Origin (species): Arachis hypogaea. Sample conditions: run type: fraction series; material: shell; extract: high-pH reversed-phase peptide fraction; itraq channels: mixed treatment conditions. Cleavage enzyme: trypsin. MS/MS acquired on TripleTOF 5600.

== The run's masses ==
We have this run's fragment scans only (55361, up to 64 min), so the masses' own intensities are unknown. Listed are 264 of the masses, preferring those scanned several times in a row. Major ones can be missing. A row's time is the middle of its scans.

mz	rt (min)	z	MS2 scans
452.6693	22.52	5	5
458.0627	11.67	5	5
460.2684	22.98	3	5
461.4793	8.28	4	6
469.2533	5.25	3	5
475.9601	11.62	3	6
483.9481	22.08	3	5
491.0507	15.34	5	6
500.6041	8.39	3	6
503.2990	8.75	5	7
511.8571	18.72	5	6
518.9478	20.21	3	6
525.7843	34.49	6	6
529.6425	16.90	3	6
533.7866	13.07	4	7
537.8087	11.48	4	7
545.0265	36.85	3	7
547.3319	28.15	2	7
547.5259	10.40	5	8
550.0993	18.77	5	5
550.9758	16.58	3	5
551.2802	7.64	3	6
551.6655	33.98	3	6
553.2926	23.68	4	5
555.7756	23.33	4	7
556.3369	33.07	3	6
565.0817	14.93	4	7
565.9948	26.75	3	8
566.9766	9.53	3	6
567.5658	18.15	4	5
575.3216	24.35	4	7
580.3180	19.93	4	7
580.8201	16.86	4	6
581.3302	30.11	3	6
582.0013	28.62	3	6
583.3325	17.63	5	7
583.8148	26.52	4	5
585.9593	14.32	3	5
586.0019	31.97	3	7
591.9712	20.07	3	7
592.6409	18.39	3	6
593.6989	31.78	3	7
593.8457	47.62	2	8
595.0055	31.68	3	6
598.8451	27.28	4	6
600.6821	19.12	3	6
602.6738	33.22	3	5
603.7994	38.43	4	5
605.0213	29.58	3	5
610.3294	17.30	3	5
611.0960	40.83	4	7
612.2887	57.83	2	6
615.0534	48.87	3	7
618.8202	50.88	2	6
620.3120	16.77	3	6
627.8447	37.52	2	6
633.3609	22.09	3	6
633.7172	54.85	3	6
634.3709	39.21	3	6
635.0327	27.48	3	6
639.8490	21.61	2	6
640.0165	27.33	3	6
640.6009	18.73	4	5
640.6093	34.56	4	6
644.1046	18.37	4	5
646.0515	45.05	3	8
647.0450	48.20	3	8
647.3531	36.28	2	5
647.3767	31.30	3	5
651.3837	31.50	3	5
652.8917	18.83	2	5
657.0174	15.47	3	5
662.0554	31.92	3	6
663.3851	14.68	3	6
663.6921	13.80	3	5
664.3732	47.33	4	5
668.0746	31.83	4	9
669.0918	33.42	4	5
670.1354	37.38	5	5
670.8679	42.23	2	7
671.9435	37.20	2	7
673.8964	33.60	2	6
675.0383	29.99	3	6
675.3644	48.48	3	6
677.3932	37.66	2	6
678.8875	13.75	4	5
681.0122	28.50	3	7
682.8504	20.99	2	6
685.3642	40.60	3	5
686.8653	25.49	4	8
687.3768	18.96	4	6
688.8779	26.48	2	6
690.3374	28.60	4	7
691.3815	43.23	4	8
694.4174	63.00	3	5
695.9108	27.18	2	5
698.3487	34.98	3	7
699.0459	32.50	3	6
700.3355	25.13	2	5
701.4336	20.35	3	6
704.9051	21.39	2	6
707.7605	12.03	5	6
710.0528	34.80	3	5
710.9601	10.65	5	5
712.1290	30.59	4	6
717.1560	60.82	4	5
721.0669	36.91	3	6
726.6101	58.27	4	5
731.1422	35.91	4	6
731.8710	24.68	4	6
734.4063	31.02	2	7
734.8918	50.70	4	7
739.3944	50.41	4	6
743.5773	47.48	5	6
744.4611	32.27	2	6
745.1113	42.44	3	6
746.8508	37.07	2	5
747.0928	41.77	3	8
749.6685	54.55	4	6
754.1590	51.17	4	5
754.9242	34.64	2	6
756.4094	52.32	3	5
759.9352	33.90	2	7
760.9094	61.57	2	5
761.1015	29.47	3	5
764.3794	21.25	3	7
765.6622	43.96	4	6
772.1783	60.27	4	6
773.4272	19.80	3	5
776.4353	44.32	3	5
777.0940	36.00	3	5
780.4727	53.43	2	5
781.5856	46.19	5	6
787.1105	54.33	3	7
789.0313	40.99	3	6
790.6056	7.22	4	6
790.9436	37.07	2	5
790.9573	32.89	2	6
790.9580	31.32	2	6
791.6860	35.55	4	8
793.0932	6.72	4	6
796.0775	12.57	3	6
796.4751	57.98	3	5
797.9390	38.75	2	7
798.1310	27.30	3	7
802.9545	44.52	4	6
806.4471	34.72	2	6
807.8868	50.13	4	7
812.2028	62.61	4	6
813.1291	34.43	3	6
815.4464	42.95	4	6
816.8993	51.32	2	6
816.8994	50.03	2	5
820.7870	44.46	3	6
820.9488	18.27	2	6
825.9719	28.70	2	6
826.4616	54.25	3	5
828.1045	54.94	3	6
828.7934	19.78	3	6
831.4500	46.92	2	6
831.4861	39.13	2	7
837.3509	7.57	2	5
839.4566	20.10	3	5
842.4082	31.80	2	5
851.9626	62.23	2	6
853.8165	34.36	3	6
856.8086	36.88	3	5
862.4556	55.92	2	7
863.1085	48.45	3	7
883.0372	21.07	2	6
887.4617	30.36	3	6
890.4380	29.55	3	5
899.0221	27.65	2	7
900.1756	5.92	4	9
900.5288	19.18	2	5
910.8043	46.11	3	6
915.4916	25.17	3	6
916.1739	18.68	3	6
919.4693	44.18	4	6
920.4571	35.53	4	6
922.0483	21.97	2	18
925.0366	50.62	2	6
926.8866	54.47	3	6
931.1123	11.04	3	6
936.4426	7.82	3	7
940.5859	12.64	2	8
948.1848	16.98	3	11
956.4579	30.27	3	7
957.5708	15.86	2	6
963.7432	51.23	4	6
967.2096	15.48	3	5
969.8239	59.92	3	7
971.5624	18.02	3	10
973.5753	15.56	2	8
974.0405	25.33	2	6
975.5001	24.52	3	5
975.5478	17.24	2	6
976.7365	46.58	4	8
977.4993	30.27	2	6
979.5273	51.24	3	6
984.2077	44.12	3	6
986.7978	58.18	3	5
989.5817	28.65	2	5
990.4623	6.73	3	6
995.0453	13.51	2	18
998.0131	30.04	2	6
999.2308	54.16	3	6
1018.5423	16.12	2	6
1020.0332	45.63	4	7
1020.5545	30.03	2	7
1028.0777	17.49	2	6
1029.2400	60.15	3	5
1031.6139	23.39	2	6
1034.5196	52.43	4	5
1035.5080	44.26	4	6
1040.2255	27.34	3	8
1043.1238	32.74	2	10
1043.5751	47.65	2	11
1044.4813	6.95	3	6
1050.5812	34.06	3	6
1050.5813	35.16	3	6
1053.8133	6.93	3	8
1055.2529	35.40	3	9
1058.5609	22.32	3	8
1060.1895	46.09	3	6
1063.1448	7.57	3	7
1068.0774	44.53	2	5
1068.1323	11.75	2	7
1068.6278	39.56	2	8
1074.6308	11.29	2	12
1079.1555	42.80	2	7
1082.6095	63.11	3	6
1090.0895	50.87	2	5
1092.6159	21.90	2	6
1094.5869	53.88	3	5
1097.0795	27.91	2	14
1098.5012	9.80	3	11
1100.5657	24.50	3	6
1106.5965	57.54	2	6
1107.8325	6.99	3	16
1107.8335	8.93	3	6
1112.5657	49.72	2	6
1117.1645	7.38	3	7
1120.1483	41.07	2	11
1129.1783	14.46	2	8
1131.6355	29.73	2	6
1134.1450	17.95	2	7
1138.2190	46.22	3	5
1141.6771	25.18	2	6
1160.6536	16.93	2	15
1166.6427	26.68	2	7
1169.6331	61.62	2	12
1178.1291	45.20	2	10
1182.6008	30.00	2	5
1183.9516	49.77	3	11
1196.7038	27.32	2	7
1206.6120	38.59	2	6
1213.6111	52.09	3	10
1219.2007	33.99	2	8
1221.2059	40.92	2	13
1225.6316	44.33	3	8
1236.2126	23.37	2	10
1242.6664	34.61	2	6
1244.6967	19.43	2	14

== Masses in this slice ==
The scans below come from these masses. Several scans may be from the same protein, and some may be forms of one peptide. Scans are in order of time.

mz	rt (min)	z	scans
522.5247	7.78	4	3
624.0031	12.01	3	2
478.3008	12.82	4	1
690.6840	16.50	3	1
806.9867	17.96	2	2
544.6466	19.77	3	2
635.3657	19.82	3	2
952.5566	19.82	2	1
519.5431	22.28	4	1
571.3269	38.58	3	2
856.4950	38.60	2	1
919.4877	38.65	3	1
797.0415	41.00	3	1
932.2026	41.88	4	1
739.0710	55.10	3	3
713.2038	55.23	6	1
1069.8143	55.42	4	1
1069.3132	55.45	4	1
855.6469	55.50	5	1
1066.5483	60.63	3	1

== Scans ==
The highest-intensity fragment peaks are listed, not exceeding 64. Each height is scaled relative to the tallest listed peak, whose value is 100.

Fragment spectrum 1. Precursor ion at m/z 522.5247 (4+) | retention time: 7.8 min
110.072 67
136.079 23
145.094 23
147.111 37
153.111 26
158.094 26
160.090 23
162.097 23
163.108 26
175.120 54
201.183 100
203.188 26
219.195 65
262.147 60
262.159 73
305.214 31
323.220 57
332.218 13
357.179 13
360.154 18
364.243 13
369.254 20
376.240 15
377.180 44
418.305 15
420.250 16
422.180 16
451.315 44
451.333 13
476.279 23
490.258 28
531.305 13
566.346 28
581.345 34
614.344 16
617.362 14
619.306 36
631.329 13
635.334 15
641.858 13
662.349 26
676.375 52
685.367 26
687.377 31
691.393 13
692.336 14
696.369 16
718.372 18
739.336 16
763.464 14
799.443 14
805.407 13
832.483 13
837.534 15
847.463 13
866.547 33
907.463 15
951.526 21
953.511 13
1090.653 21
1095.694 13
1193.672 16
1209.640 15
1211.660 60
Proposed sequence: [iTRAQ8plex]-K[iTRAQ8plex]EETN[Deamidated]ASVELN[Deamidated]SR
Assignment confidence: good
Ions assigned:
175.120: y1 +R
262.147: y2 +S
377.180: y3 +N[Deamidated]
490.258: y4 +L
619.306: y5 +E
718.372: y6 +V
805.407: y7 +S
369.254: b1 2+ +[iTRAQ8plex]-K[iTRAQ8plex]
866.547: b2 +E
1211.660: b5 +ETN[Deamidated]
641.858: b6 2+ +A
685.367: b7 2+ +S
799.443: b9 2+ +VE
158.094: y1-NH3
360.154: y3-NH3
1193.672: b5-H2O
676.375: b7-H2O 2+
847.463: b10-NH3 2+
696.369: p 3+
305.214: tag ion

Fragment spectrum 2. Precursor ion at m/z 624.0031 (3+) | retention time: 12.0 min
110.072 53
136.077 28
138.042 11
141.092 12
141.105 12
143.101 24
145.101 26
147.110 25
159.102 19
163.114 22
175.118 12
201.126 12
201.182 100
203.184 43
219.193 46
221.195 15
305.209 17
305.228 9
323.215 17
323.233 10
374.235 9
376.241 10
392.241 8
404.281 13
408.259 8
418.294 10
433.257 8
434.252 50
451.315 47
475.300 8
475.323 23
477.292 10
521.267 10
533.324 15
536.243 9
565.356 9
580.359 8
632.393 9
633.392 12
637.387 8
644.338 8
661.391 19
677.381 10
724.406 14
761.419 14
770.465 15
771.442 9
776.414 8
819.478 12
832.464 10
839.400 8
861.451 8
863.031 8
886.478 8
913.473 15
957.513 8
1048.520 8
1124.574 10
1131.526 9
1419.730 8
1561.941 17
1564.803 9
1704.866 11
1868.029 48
Proposed sequence: [iTRAQ8plex]-LGWHDAGTYNK[iTRAQ8plex]
Assignment confidence: firm
Ions assigned:
451.315: y1 +K[iTRAQ8plex]
565.356: y2 +N
886.478: y5 +GTY
957.513: y6 +A
418.294: b1 +[iTRAQ8plex]-L
475.323: b2 +G
661.391: b3 +W
913.473: b5 +HD
521.267: b7 2+ +AG
1124.574: b8-H2O
633.392: a3
110.072: imm H
136.077: imm Y
305.209: tag ion

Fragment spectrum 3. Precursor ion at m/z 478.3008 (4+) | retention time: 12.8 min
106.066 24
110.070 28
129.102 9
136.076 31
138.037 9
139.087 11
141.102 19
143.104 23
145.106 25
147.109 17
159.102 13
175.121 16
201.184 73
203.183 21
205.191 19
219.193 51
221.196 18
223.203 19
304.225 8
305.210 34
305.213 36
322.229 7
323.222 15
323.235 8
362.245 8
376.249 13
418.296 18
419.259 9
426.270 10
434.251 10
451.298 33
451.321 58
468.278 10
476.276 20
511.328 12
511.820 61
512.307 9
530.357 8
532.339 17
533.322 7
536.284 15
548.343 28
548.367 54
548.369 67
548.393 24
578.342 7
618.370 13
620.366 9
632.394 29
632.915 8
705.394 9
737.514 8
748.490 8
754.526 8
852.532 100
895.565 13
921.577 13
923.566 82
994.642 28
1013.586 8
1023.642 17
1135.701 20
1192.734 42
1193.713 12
Proposed sequence: [iTRAQ8plex]-K[iTRAQ8plex]DAVIGAVPK[iTRAQ8plex]
Assignment confidence: firm
Ions assigned:
451.321: y1 +K[iTRAQ8plex]
548.369: y2 +P
737.514: b1 +[iTRAQ8plex]-K[iTRAQ8plex]
852.532: b2 +D
923.566: b3 +A
511.820: b4 2+ +V
1135.701: b5 +I
1192.734: b6 +G
632.394: b7 2+ +A
530.357: y2-H2O
578.342: y9-H2O 2+
895.565: a3
305.210: tag ion

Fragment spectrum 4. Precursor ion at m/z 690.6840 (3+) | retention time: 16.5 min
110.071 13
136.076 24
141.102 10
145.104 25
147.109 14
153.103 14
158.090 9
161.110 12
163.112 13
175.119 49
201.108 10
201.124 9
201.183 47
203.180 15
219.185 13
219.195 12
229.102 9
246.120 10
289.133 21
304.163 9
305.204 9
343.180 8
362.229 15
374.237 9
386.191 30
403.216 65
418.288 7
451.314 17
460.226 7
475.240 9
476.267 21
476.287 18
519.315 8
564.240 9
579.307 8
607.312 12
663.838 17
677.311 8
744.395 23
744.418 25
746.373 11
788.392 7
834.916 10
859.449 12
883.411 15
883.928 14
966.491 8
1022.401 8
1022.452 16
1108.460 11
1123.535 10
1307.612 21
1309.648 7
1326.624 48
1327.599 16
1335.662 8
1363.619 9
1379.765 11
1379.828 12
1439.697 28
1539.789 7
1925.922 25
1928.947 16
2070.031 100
Proposed sequence: [iTRAQ8plex]-GNMRPSTYDLVEPMR
Assignment confidence: firm
Ions assigned:
175.119: y1 +R
403.216: y3 +PM
744.418: y6 +LVE
859.449: y7 +D
1123.535: y9 +TY
1307.612: y11 +PS
362.229: b1 +[iTRAQ8plex]-G
476.267: b2 +N
607.312: b3 +M
1326.624: b9
1439.697: b10 +L
158.090: y1-NH3
289.133: y2-NH3
386.191: y3-NH3
746.373: b4-NH3
579.307: a3
2070.031: p
677.311: internal PSTYDL
136.076: imm Y

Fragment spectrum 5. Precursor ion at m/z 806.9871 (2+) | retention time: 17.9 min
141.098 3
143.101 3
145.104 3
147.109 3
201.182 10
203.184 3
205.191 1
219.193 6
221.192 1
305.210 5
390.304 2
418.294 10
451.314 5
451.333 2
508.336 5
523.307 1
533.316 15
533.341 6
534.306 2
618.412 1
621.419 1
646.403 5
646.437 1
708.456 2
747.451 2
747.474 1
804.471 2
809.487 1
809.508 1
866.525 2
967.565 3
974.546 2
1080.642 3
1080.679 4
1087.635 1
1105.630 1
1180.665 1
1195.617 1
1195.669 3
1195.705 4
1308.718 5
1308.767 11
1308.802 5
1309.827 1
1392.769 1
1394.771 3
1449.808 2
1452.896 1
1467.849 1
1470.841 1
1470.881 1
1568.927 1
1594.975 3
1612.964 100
Proposed sequence: [iTRAQ8plex]-IDITGTSIGK[iTRAQ8plex]
Assignment confidence: firm
Ions assigned:
451.314: y1 +K[iTRAQ8plex]
508.336: y2 +G
621.419: y3 +I
708.456: y4 +S
866.525: y6 +GT
967.565: y7 +T
1080.642: y8 +I
1195.669: y9 +D
418.294: b1 +[iTRAQ8plex]-I
533.316: b2 +D
646.403: b3 +I
747.451: b4 +T
804.471: b5 +G
1105.630: b8 +TSI
974.546: b7-H2O
390.304: a1
618.412: a3
1612.964: p
305.210: tag ion

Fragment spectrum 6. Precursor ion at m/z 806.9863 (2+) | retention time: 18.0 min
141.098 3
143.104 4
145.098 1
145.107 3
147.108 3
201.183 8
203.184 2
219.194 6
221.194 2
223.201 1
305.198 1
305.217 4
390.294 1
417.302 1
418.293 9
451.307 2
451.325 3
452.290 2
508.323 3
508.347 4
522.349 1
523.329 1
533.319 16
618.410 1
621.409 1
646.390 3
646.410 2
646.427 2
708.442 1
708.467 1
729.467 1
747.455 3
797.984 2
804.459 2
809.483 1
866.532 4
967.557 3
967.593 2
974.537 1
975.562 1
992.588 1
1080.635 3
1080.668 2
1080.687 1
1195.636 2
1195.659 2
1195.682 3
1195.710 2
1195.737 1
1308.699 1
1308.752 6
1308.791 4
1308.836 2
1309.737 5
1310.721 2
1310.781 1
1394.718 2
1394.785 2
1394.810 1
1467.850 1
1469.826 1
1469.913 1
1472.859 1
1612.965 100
The same precursor as scan 5 and at about the same time. Shared peaks include that scan's b3, b4, y1, y2, y4, y6, y7 and y9.
Proposed sequence: [iTRAQ8plex]-IDITGTSIGK[iTRAQ8plex]
Assignment confidence: firm
Ions assigned:
451.325: y1 +K[iTRAQ8plex]
508.347: y2 +G
708.467: y4 +SI
866.532: y6 +GT
967.557: y7 +T
1080.668: y8 +I
1195.682: y9 +D
418.293: b1 +[iTRAQ8plex]-I
533.319: b2 +D
646.410: b3 +I
747.455: b4 +T
974.537: b7-H2O
390.294: a1
618.410: a3
797.984: p-H2O 2+

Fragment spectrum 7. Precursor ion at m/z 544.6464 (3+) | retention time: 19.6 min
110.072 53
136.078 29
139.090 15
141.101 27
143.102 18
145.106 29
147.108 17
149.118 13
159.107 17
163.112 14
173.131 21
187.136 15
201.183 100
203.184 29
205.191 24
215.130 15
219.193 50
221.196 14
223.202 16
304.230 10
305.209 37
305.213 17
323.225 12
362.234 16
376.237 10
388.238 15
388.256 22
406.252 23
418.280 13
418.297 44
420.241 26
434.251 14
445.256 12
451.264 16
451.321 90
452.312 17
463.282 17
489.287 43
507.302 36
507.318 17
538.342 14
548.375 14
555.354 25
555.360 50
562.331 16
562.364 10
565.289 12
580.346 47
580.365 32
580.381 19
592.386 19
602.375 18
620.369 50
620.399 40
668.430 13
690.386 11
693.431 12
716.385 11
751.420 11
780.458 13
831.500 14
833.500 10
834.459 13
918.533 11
Proposed sequence: [iTRAQ8plex]-TTLMTSIEK[iTRAQ8plex]
Assignment confidence: fair
Ions assigned:
451.321: y1 +K[iTRAQ8plex]
580.365: y2 +E
406.252: b1 +[iTRAQ8plex]-T
507.302: b2 +T
620.399: b3 +L
751.420: b4 +M
602.375: b3-H2O
834.459: b5-H2O
592.386: a3
305.213: tag ion

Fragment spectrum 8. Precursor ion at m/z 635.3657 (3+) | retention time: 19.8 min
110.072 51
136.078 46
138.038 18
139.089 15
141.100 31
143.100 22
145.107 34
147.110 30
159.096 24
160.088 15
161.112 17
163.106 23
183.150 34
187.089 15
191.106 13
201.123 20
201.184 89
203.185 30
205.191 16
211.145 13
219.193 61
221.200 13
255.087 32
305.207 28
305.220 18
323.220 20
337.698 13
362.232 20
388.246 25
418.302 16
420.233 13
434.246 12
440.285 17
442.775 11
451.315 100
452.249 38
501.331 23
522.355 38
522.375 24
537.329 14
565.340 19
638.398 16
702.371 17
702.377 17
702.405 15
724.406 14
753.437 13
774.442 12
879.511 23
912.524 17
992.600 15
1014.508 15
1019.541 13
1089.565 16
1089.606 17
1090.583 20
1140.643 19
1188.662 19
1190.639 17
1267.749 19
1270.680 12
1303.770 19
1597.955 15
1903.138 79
Proposed sequence: [iTRAQ8plex]-M[Oxidation]IHPIIDELAK[iTRAQ8plex]
Assignment confidence: firm
Ions assigned:
451.315: y1 +K[iTRAQ8plex]
522.355: y2 +A
879.511: y5 +DEL
992.600: y6 +I
452.249: b1 +[iTRAQ8plex]-M[Oxidation]
565.340: b2 +I
702.377: b3 +H
912.524: b5 +PI
1140.643: b7 +ID
638.398: b3-CH4SO
537.329: a2
110.072: imm H

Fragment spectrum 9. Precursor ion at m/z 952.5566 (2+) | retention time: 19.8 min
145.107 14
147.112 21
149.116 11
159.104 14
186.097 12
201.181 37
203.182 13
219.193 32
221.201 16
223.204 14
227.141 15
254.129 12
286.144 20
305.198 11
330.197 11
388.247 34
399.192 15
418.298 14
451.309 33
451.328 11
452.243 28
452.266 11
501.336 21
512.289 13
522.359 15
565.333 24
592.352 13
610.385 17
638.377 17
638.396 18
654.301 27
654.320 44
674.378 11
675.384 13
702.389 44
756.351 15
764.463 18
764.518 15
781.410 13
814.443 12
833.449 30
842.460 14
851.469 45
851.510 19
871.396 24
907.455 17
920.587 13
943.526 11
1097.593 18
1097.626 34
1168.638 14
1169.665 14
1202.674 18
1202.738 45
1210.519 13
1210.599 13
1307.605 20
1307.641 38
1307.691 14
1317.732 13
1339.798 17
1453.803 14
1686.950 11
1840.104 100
Same neutral mass as scan 8, in a different charge state and at about the same time. The peaks in common include that scan's b1, b2, b3, y1 and y2.
Proposed sequence: [iTRAQ8plex]-M[Oxidation]IHPIIDELAK[iTRAQ8plex]
Assignment confidence: good
Ions assigned:
451.309: y1 +K[iTRAQ8plex]
522.359: y2 +A
1202.738: y8
1339.798: y9 +H
452.243: b1 +[iTRAQ8plex]-M[Oxidation]
565.333: b2 +I
702.389: b3 +H
1453.803: b10
501.336: b2-CH4SO
638.396: b3-CH4SO

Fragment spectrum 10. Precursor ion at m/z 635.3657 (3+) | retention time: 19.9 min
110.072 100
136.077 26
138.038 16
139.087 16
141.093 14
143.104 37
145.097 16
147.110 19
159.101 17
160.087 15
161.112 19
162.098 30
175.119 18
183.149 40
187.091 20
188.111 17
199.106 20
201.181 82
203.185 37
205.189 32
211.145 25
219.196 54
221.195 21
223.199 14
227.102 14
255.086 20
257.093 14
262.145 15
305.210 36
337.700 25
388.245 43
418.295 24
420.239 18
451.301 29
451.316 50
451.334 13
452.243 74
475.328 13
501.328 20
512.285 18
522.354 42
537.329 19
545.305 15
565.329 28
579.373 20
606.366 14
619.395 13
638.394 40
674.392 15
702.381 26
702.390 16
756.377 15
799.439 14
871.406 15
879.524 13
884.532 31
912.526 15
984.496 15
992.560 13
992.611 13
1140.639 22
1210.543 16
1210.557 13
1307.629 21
The same precursor as scan 8 and at about the same time. The peaks in common include that scan's b1, b2, b3, b5, b7, y1 and y2.
Proposed sequence: [iTRAQ8plex]-M[Oxidation]IHPIIDELAK[iTRAQ8plex]
Assignment confidence: firm
Ions assigned:
451.316: y1 +K[iTRAQ8plex]
522.354: y2 +A
452.243: b1 +[iTRAQ8plex]-M[Oxidation]
565.329: b2 +I
702.390: b3 +H
799.439: b4 +P
912.526: b5 +I
1140.639: b7 +ID
638.394: b3-CH4SO
537.329: a2
674.392: a3
884.532: a5
110.072: imm H
305.210: tag ion

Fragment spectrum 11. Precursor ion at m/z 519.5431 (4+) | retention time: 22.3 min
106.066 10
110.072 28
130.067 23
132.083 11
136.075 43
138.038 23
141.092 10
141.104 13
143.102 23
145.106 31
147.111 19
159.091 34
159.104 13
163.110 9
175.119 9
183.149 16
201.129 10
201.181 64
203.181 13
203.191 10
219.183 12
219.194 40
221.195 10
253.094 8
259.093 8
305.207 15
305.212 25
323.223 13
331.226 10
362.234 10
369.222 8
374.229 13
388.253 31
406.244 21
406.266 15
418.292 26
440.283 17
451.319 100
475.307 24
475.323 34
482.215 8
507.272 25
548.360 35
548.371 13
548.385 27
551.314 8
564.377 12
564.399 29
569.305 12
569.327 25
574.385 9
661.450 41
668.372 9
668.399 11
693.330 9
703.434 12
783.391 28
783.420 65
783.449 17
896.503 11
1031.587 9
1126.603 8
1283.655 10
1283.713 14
Proposed sequence: [iTRAQ8plex]-LGVEVTGAHDLMPK[iTRAQ8plex]
Assignment confidence: firm
Ions assigned:
451.319: y1 +K[iTRAQ8plex]
548.371: y2 +P
418.292: b1 +[iTRAQ8plex]-L
475.323: b2 +G
574.385: b3 +V
703.434: b4 +E
1031.587: b8
1283.713: b10 +HD
110.072: imm H
305.212: tag ion

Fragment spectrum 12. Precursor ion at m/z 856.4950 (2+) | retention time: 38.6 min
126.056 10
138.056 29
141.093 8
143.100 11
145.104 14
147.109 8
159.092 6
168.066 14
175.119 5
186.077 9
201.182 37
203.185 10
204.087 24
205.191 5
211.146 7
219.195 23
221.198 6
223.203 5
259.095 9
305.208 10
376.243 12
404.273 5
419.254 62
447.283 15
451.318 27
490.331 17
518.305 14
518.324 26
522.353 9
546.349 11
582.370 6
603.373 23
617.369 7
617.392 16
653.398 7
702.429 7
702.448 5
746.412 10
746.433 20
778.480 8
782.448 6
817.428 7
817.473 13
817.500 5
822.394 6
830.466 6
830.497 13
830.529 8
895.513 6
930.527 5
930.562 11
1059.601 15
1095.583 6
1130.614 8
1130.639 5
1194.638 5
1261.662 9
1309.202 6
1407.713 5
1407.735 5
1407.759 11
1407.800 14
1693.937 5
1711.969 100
Proposed sequence: [iTRAQ8plex]-NVVEALEAMK[iTRAQ8plex]
Assignment confidence: firm
Ions assigned:
451.318: y1 +K[iTRAQ8plex]
653.398: y3 +AM
782.448: y4 +E
895.513: y5 +L
1095.583: y7 +EA
419.254: b1 +[iTRAQ8plex]-N
518.324: b2 +V
617.392: b3 +V
746.433: b4 +E
817.473: b5 +A
930.562: b6 +L
1059.601: b7 +E
1130.639: b8 +A
1261.662: b9 +M
490.331: a2

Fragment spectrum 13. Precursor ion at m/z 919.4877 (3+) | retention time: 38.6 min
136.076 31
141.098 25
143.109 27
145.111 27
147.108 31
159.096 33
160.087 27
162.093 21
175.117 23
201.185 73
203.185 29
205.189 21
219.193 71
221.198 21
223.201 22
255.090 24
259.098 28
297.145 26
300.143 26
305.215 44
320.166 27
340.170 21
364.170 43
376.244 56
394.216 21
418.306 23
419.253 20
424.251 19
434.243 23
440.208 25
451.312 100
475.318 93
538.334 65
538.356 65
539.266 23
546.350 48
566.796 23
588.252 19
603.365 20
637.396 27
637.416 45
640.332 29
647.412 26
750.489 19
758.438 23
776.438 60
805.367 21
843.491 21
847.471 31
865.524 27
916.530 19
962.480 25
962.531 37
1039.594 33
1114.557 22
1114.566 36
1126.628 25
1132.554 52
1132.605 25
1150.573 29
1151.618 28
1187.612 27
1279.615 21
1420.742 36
Proposed sequence: [iTRAQ8plex]-AVATEADSTFFSVSSSDLVSK[iTRAQ8plex]
Assignment confidence: firm
Ions assigned:
451.312: y1 +K[iTRAQ8plex]
538.356: y2 +S
637.416: y3 +V
750.489: y4 +L
865.524: y5 +D
1039.594: y7 +SS
1126.628: y8 +S
376.244: b1 +[iTRAQ8plex]-A
475.318: b2 +V
546.350: b3 +A
647.412: b4 +T
776.438: b5 +E
847.471: b6 +A
1150.573: b9 +DST
424.251: y5-H2O 2+
1132.554: y19-H2O 2+
758.438: b5-H2O
1279.615: b10-H2O

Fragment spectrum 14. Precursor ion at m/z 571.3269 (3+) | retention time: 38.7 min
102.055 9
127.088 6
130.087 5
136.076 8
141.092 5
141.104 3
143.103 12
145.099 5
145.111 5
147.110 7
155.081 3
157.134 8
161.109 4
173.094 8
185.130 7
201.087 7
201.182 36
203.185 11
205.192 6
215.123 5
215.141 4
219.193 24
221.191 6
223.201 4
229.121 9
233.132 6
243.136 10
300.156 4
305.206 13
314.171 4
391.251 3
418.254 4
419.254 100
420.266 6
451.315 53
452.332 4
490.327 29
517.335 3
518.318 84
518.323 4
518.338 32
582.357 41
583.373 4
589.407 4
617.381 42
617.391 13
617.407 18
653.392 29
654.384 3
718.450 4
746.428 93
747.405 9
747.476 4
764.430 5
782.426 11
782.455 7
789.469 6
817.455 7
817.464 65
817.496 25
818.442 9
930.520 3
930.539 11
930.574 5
Same neutral mass as scan 12, in a different charge state and at about the same time. Recurring here: scan 12's b1, b2, b3, b4, b5, y1 and y3.
Proposed sequence: [iTRAQ8plex]-NVVEALEAMK[iTRAQ8plex]
Assignment confidence: firm
Ions assigned:
451.315: y1 +K[iTRAQ8plex]
582.357: y2 +M
653.392: y3 +A
782.426: y4 +E
419.254: b1 +[iTRAQ8plex]-N
518.323: b2 +V
617.391: b3 +V
746.428: b4 +E
817.464: b5 +A
930.539: b6 +L
764.430: y4-H2O
391.251: a1
490.327: a2
589.407: a3
789.469: a5
201.087: internal EA
314.171: internal EAL
102.055: imm E

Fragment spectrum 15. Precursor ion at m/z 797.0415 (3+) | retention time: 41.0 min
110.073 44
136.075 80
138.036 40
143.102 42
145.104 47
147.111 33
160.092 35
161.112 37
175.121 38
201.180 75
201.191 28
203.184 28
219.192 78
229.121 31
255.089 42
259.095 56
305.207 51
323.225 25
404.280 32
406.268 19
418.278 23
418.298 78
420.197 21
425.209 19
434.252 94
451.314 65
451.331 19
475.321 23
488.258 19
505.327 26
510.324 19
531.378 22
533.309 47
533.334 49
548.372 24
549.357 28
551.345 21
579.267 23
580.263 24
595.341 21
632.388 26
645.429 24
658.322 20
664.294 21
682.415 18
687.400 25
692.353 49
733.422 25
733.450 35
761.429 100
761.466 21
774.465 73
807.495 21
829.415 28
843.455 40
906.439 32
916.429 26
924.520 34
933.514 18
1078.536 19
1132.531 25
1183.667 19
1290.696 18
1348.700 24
Proposed sequence: [iTRAQ8plex]-EVVEYMSDTDSHLWSMR
Assignment confidence: firm
Ions assigned:
175.121: y1 +R
579.267: y4 +WSM
692.353: y5 +L
829.415: y6 +H
916.429: y7 +S
1132.531: y9 +TD
434.252: b1 +[iTRAQ8plex]-E
533.334: b2 +V
632.388: b3 +V
761.429: b4 +E
406.268: a1
505.327: a2
110.073: imm H
136.075: imm Y

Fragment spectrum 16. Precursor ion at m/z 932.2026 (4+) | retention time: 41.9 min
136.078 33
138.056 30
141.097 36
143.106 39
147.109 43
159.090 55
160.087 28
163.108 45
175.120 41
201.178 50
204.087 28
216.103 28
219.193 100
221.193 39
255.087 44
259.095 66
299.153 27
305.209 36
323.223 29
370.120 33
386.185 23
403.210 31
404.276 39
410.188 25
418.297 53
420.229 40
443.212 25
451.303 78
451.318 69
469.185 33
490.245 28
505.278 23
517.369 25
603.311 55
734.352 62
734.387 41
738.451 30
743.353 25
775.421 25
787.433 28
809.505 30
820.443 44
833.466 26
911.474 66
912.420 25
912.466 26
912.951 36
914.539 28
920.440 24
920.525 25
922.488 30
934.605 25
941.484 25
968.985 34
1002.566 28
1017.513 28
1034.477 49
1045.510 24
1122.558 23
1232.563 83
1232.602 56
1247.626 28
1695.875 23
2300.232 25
Proposed sequence: [iTRAQ8plex]-LVLEYNDREEEELN[Deamidated]GLGSQPTNWMLSGGNR
Assignment confidence: tentative
Competing matches: [iTRAQ8plex]-LVLEYN[Deamidated]DREEEELNGLGSQPTNWMLSGGNR, speculative
Too few site-determining ions to place the modification firmly.
Ions assigned under the best match:
175.120: y1 +R
403.210: y4 +GGN
490.245: y5 +S
603.311: y6 +L
734.352: y7 +M
920.440: y8 +W
1034.477: y9 +N
1232.602: y11 +PT
418.297: b1 +[iTRAQ8plex]-L
517.369: b2 +V
912.466: b12 2+
968.985: b13 2+ +L
1247.626: b19 2+
386.185: y4-NH3
1017.513: b14-H2O 2+
743.353: internal PTNWML
136.078: imm Y
159.090: imm W

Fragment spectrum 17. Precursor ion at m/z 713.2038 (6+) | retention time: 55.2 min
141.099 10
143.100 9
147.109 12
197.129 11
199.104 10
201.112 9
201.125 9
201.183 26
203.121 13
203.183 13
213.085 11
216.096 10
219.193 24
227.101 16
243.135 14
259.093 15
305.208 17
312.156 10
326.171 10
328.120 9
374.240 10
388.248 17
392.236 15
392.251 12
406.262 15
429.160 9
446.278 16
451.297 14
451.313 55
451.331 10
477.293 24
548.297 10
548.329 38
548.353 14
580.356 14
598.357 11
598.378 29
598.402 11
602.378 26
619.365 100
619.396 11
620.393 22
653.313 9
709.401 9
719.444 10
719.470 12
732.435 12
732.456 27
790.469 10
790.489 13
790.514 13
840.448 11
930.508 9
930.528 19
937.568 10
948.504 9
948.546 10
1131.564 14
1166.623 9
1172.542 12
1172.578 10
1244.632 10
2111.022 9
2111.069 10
Proposed sequence: [iTRAQ8plex]-TAAAIESFALEQLETNVAPPEVTELHGPDVMEEK[iTRAQ8plex]
Assignment confidence: good
Ions assigned:
451.313: y1 +K[iTRAQ8plex]
580.356: y2 +E
709.401: y3 +E
840.448: y4 +M
2111.069: y16
406.262: b1 +[iTRAQ8plex]-T
477.293: b2 +A
548.329: b3 +A
619.365: b4 +A
732.456: b5 +I
948.546: b7 +ES
1166.623: b9 +FA
930.528: b7-H2O
312.156: internal PDV
326.171: internal PEV
653.313: internal PPEVTE

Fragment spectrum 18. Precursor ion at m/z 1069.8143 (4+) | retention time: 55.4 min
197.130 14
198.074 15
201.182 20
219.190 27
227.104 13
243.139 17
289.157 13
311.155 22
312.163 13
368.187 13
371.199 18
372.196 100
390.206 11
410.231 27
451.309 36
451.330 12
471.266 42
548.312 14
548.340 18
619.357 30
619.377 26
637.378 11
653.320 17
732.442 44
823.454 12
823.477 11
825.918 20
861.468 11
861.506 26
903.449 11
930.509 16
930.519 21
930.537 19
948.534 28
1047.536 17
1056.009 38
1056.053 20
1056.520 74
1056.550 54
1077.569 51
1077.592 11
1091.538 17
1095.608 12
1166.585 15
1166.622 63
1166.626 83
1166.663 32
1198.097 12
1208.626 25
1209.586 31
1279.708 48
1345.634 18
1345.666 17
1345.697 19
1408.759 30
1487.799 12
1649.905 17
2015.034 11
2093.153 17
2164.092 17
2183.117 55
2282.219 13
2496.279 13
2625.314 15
Proposed sequence: [iTRAQ8plex]-TAAAIESFALEQLETNVAPPEVTELHGPDVMEEK[iTRAQ8plex] with an M+2 precursor
Assignment confidence: fair
Competing matches: [iTRAQ8plex]-TAAAIESFALEQLETN[Deamidated]VAPPEVTELHGPDVMEEK[iTRAQ8plex] with an M+1 precursor, speculative
The 1 Da shift has two readings: isotope or deamidation.
Ions assigned under the best match:
1208.626: y8
1345.666: y9 +H
1056.053: y16 2+
1091.538: y17 2+ +A
1198.097: y19 2+ +NV
2496.279: y20 +T
2625.314: y21 +E
548.340: b3 +[iTRAQ8plex]-TAA
619.377: b4 +A
732.442: b5 +I
861.506: b6 +E
948.534: b7 +S
1095.608: b8 +F
1166.626: b9 +A
1279.708: b10 +L
1408.759: b11 +E
1649.905: b13 +QL
1047.536: y16-NH3 2+
2164.092: y17-H2O
930.519: b7-H2O
1077.592: b8-H2O
653.320: internal PPEVTE
1056.550: y16 2+ M+1

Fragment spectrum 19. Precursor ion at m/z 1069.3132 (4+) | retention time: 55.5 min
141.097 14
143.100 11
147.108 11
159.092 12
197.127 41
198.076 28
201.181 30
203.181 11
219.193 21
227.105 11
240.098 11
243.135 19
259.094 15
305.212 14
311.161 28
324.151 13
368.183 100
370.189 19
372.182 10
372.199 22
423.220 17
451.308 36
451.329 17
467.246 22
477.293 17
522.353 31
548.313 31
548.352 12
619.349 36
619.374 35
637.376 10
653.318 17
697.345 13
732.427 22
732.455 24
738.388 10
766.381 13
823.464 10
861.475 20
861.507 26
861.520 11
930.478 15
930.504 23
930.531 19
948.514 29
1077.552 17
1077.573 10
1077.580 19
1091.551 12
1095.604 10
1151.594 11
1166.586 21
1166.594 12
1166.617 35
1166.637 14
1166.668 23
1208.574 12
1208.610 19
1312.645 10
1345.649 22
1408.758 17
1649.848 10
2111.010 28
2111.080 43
Same neutral mass as scan 17, at another charge and at about the same time. Shared peaks include that scan's b2, b4, b5, b9 and y16.
Proposed sequence: [iTRAQ8plex]-TAAAIESFALEQLETNVAPPEVTELHGPDVMEEK[iTRAQ8plex]
Assignment confidence: good
Ions assigned:
1151.594: y7
1208.610: y8 +G
1345.649: y9 +H
2111.080: y16
1091.551: y17 2+ +A
477.293: b2 +[iTRAQ8plex]-TA
619.374: b4 +AA
732.455: b5 +I
861.507: b6 +E
948.514: b7 +S
1095.604: b8 +F
1166.637: b9 +A
1408.758: b11 +LE
930.531: b7-H2O
1077.580: b8-H2O
423.220: internal PPEV
305.212: tag ion

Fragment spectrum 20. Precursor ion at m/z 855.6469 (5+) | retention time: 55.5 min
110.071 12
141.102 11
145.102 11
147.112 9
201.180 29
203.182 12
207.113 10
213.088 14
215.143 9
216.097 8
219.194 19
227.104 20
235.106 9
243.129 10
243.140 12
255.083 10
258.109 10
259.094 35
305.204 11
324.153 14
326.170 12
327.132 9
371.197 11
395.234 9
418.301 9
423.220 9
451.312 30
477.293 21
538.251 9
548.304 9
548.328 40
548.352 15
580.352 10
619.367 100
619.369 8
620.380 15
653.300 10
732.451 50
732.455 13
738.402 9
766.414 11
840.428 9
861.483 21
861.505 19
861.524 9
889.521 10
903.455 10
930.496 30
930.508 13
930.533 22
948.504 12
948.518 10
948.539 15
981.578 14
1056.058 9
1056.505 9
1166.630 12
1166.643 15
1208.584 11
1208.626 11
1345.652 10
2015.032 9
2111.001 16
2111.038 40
Same neutral mass as scan 17, at another charge and at about the same time. The peaks in common include that scan's b4, b5, b7, b9, y1, y2, y4 and y16.
Proposed sequence: [iTRAQ8plex]-TAAAIESFALEQLETNVAPPEVTELHGPDVMEEK[iTRAQ8plex]
Assignment confidence: good
Ions assigned:
451.312: y1 +K[iTRAQ8plex]
580.352: y2 +E
840.428: y4 +ME
1208.626: y8
1345.652: y9 +H
2111.038: y16
477.293: b2 +[iTRAQ8plex]-TA
548.328: b3 +A
619.369: b4 +A
732.455: b5 +I
861.505: b6 +E
948.539: b7 +S
1166.630: b9 +FA
930.508: b7-H2O
324.153: internal PPE
326.170: internal PEV
423.220: internal PPEV
110.071: imm H

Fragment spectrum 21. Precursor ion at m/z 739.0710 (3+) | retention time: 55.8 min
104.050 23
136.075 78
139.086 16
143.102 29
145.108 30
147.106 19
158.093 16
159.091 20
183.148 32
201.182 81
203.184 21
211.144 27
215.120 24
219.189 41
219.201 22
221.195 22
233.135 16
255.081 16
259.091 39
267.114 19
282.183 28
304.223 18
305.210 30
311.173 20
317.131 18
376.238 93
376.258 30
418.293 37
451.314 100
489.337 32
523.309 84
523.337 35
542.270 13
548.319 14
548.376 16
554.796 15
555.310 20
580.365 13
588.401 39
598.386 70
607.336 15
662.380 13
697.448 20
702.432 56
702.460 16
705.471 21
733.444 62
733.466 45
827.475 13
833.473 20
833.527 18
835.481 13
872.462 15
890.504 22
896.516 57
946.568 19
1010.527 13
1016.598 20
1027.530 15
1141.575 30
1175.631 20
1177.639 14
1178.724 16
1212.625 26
Proposed sequence: [iTRAQ8plex]-AFPLYMNALEYFK[iTRAQ8plex]
Assignment confidence: firm
Ions assigned:
451.314: y1 +K[iTRAQ8plex]
598.386: y2 +F
890.504: y4 +EY
523.309: b2 +[iTRAQ8plex]-AF
733.444: b4 +PL
896.516: b5 +Y
1027.530: b6 +M
1141.575: b7 +N
1212.625: b8 +A
872.462: y4-H2O
104.050: imm M
136.075: imm Y
305.210: tag ion

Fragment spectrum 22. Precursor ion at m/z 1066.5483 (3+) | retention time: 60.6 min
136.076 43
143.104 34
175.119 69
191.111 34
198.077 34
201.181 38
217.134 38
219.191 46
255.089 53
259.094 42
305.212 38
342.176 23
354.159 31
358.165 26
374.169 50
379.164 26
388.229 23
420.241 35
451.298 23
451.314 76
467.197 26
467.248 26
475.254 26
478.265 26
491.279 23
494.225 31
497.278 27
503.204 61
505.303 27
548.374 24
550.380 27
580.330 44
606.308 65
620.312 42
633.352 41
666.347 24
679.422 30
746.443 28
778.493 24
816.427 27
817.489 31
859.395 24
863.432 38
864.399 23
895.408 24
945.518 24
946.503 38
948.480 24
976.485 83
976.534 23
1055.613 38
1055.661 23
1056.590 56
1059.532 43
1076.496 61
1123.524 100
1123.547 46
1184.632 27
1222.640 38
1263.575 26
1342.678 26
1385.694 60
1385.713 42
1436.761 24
Proposed sequence: [iTRAQ8plex]-WDQELM[Oxidation]FVAAEPFEEPLLLSIEDR
Assignment confidence: good
Ions assigned:
175.119: y1 +R
1055.613: y9
1184.632: y10 +E
606.308: b2 +[iTRAQ8plex]-WD
863.432: b4 +QE
976.485: b5 +L
1123.547: b6 +M[Oxidation]
305.212: tag ion

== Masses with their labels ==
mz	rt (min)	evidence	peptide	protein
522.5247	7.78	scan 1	[iTRAQ8plex]-K[iTRAQ8plex]EETN[Deamidated]ASVELN[Deamidated]SR	protein disulfide-isomerase (A0A445C4N5)
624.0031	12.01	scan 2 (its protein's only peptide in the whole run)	[iTRAQ8plex]-LGWHDAGTYNK[iTRAQ8plex]	L-ascorbate peroxidase (A0A445CA13) (rests on one peptide)
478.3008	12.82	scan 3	[iTRAQ8plex]-K[iTRAQ8plex]DAVIGAVPK[iTRAQ8plex]	Thioredoxin domain-containing protein (A0A444Y4E5)
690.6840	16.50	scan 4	[iTRAQ8plex]-GNMRPSTYDLVEPMR	C2 domain-containing protein (A0A445EJ13)
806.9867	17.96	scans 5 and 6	[iTRAQ8plex]-IDITGTSIGK[iTRAQ8plex]	Anticodon-binding domain-containing protein (A0A445D9X3)
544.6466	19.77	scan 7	[iTRAQ8plex]-TTLMTSIEK[iTRAQ8plex] (uncertain)	Thioredoxin domain-containing protein (A0A444Y4E5), if the peptide is right
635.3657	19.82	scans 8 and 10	[iTRAQ8plex]-M[Oxidation]IHPIIDELAK[iTRAQ8plex]	Thioredoxin domain-containing protein (A0A444Y4E5)
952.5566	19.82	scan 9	[iTRAQ8plex]-M[Oxidation]IHPIIDELAK[iTRAQ8plex]	Thioredoxin domain-containing protein (A0A444Y4E5)
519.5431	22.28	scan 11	[iTRAQ8plex]-LGVEVTGAHDLMPK[iTRAQ8plex]	C2 domain-containing protein (A0A445EJ13)
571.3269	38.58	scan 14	[iTRAQ8plex]-NVVEALEAMK[iTRAQ8plex]	Anticodon-binding domain-containing protein (A0A445D9X3)
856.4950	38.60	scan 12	[iTRAQ8plex]-NVVEALEAMK[iTRAQ8plex]	Anticodon-binding domain-containing protein (A0A445D9X3)
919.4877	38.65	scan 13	[iTRAQ8plex]-AVATEADSTFFSVSSSDLVSK[iTRAQ8plex]	Vesicle-fusing ATPase (A0A445E4Z5)
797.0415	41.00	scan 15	[iTRAQ8plex]-EVVEYMSDTDSHLWSMR	C2 domain-containing protein (A0A445EJ13)
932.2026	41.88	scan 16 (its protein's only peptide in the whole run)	[iTRAQ8plex]-LVLEYNDREEEELN[Deamidated]GLGSQPTNWMLSGGNR (uncertain)	MIF4G domain-containing protein (A0A445A0R5), if the peptide is right (rests on one peptide)
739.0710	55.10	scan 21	[iTRAQ8plex]-AFPLYMNALEYFK[iTRAQ8plex]	Vesicle-fusing ATPase (A0A445E4Z5)
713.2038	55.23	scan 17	[iTRAQ8plex]-TAAAIESFALEQLETNVAPPEVTELHGPDVMEEK[iTRAQ8plex]	protein disulfide-isomerase (A0A445C4N5)
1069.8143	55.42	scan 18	[iTRAQ8plex]-TAAAIESFALEQLETNVAPPEVTELHGPDVMEEK[iTRAQ8plex] with an M+2 precursor (uncertain)	protein disulfide-isomerase (A0A445C4N5)
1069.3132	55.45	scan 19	[iTRAQ8plex]-TAAAIESFALEQLETNVAPPEVTELHGPDVMEEK[iTRAQ8plex]	protein disulfide-isomerase (A0A445C4N5)
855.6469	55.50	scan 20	[iTRAQ8plex]-TAAAIESFALEQLETNVAPPEVTELHGPDVMEEK[iTRAQ8plex]	protein disulfide-isomerase (A0A445C4N5)
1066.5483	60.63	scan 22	[iTRAQ8plex]-WDQELM[Oxidation]FVAAEPFEEPLLLSIEDR	C2 domain-containing protein (A0A445EJ13)

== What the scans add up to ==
- Scans 1, 17, 18, 19 and 20: 2 peptides of protein disulfide-isomerase (Ahy_A07g031686, A0A445C4N5). These scans cover residues 158-170 and 256-289 of its 438 residues.
- Scans 3, 8, 9 and 10: 2 peptides of Thioredoxin domain-containing protein (Ahy_B08g092660, A0A444Y4E5). These scans cover residues 114-124 and 164-173 of its 184 residues. Scan 7 may belong here too.
- Scans 4, 11, 15 and 22: 4 peptides of C2 domain-containing protein (Ahy_A02g010083, A0A445EJ13). These scans cover residues 6-19, 255-269, 478-501 and 781-797 of its 1005 residues.
- Scans 5, 6, 12 and 14: 2 peptides of Anticodon-binding domain-containing protein (Ahy_A04g017085, A0A445D9X3). These scans cover residues 45-54 and 183-192 of its 263 residues.
- Scans 13 and 21: 2 peptides of Vesicle-fusing ATPase (Ahy_A03g017016, A0A445E4Z5). These scans cover residues 28-40 and 186-206 of its 437 residues.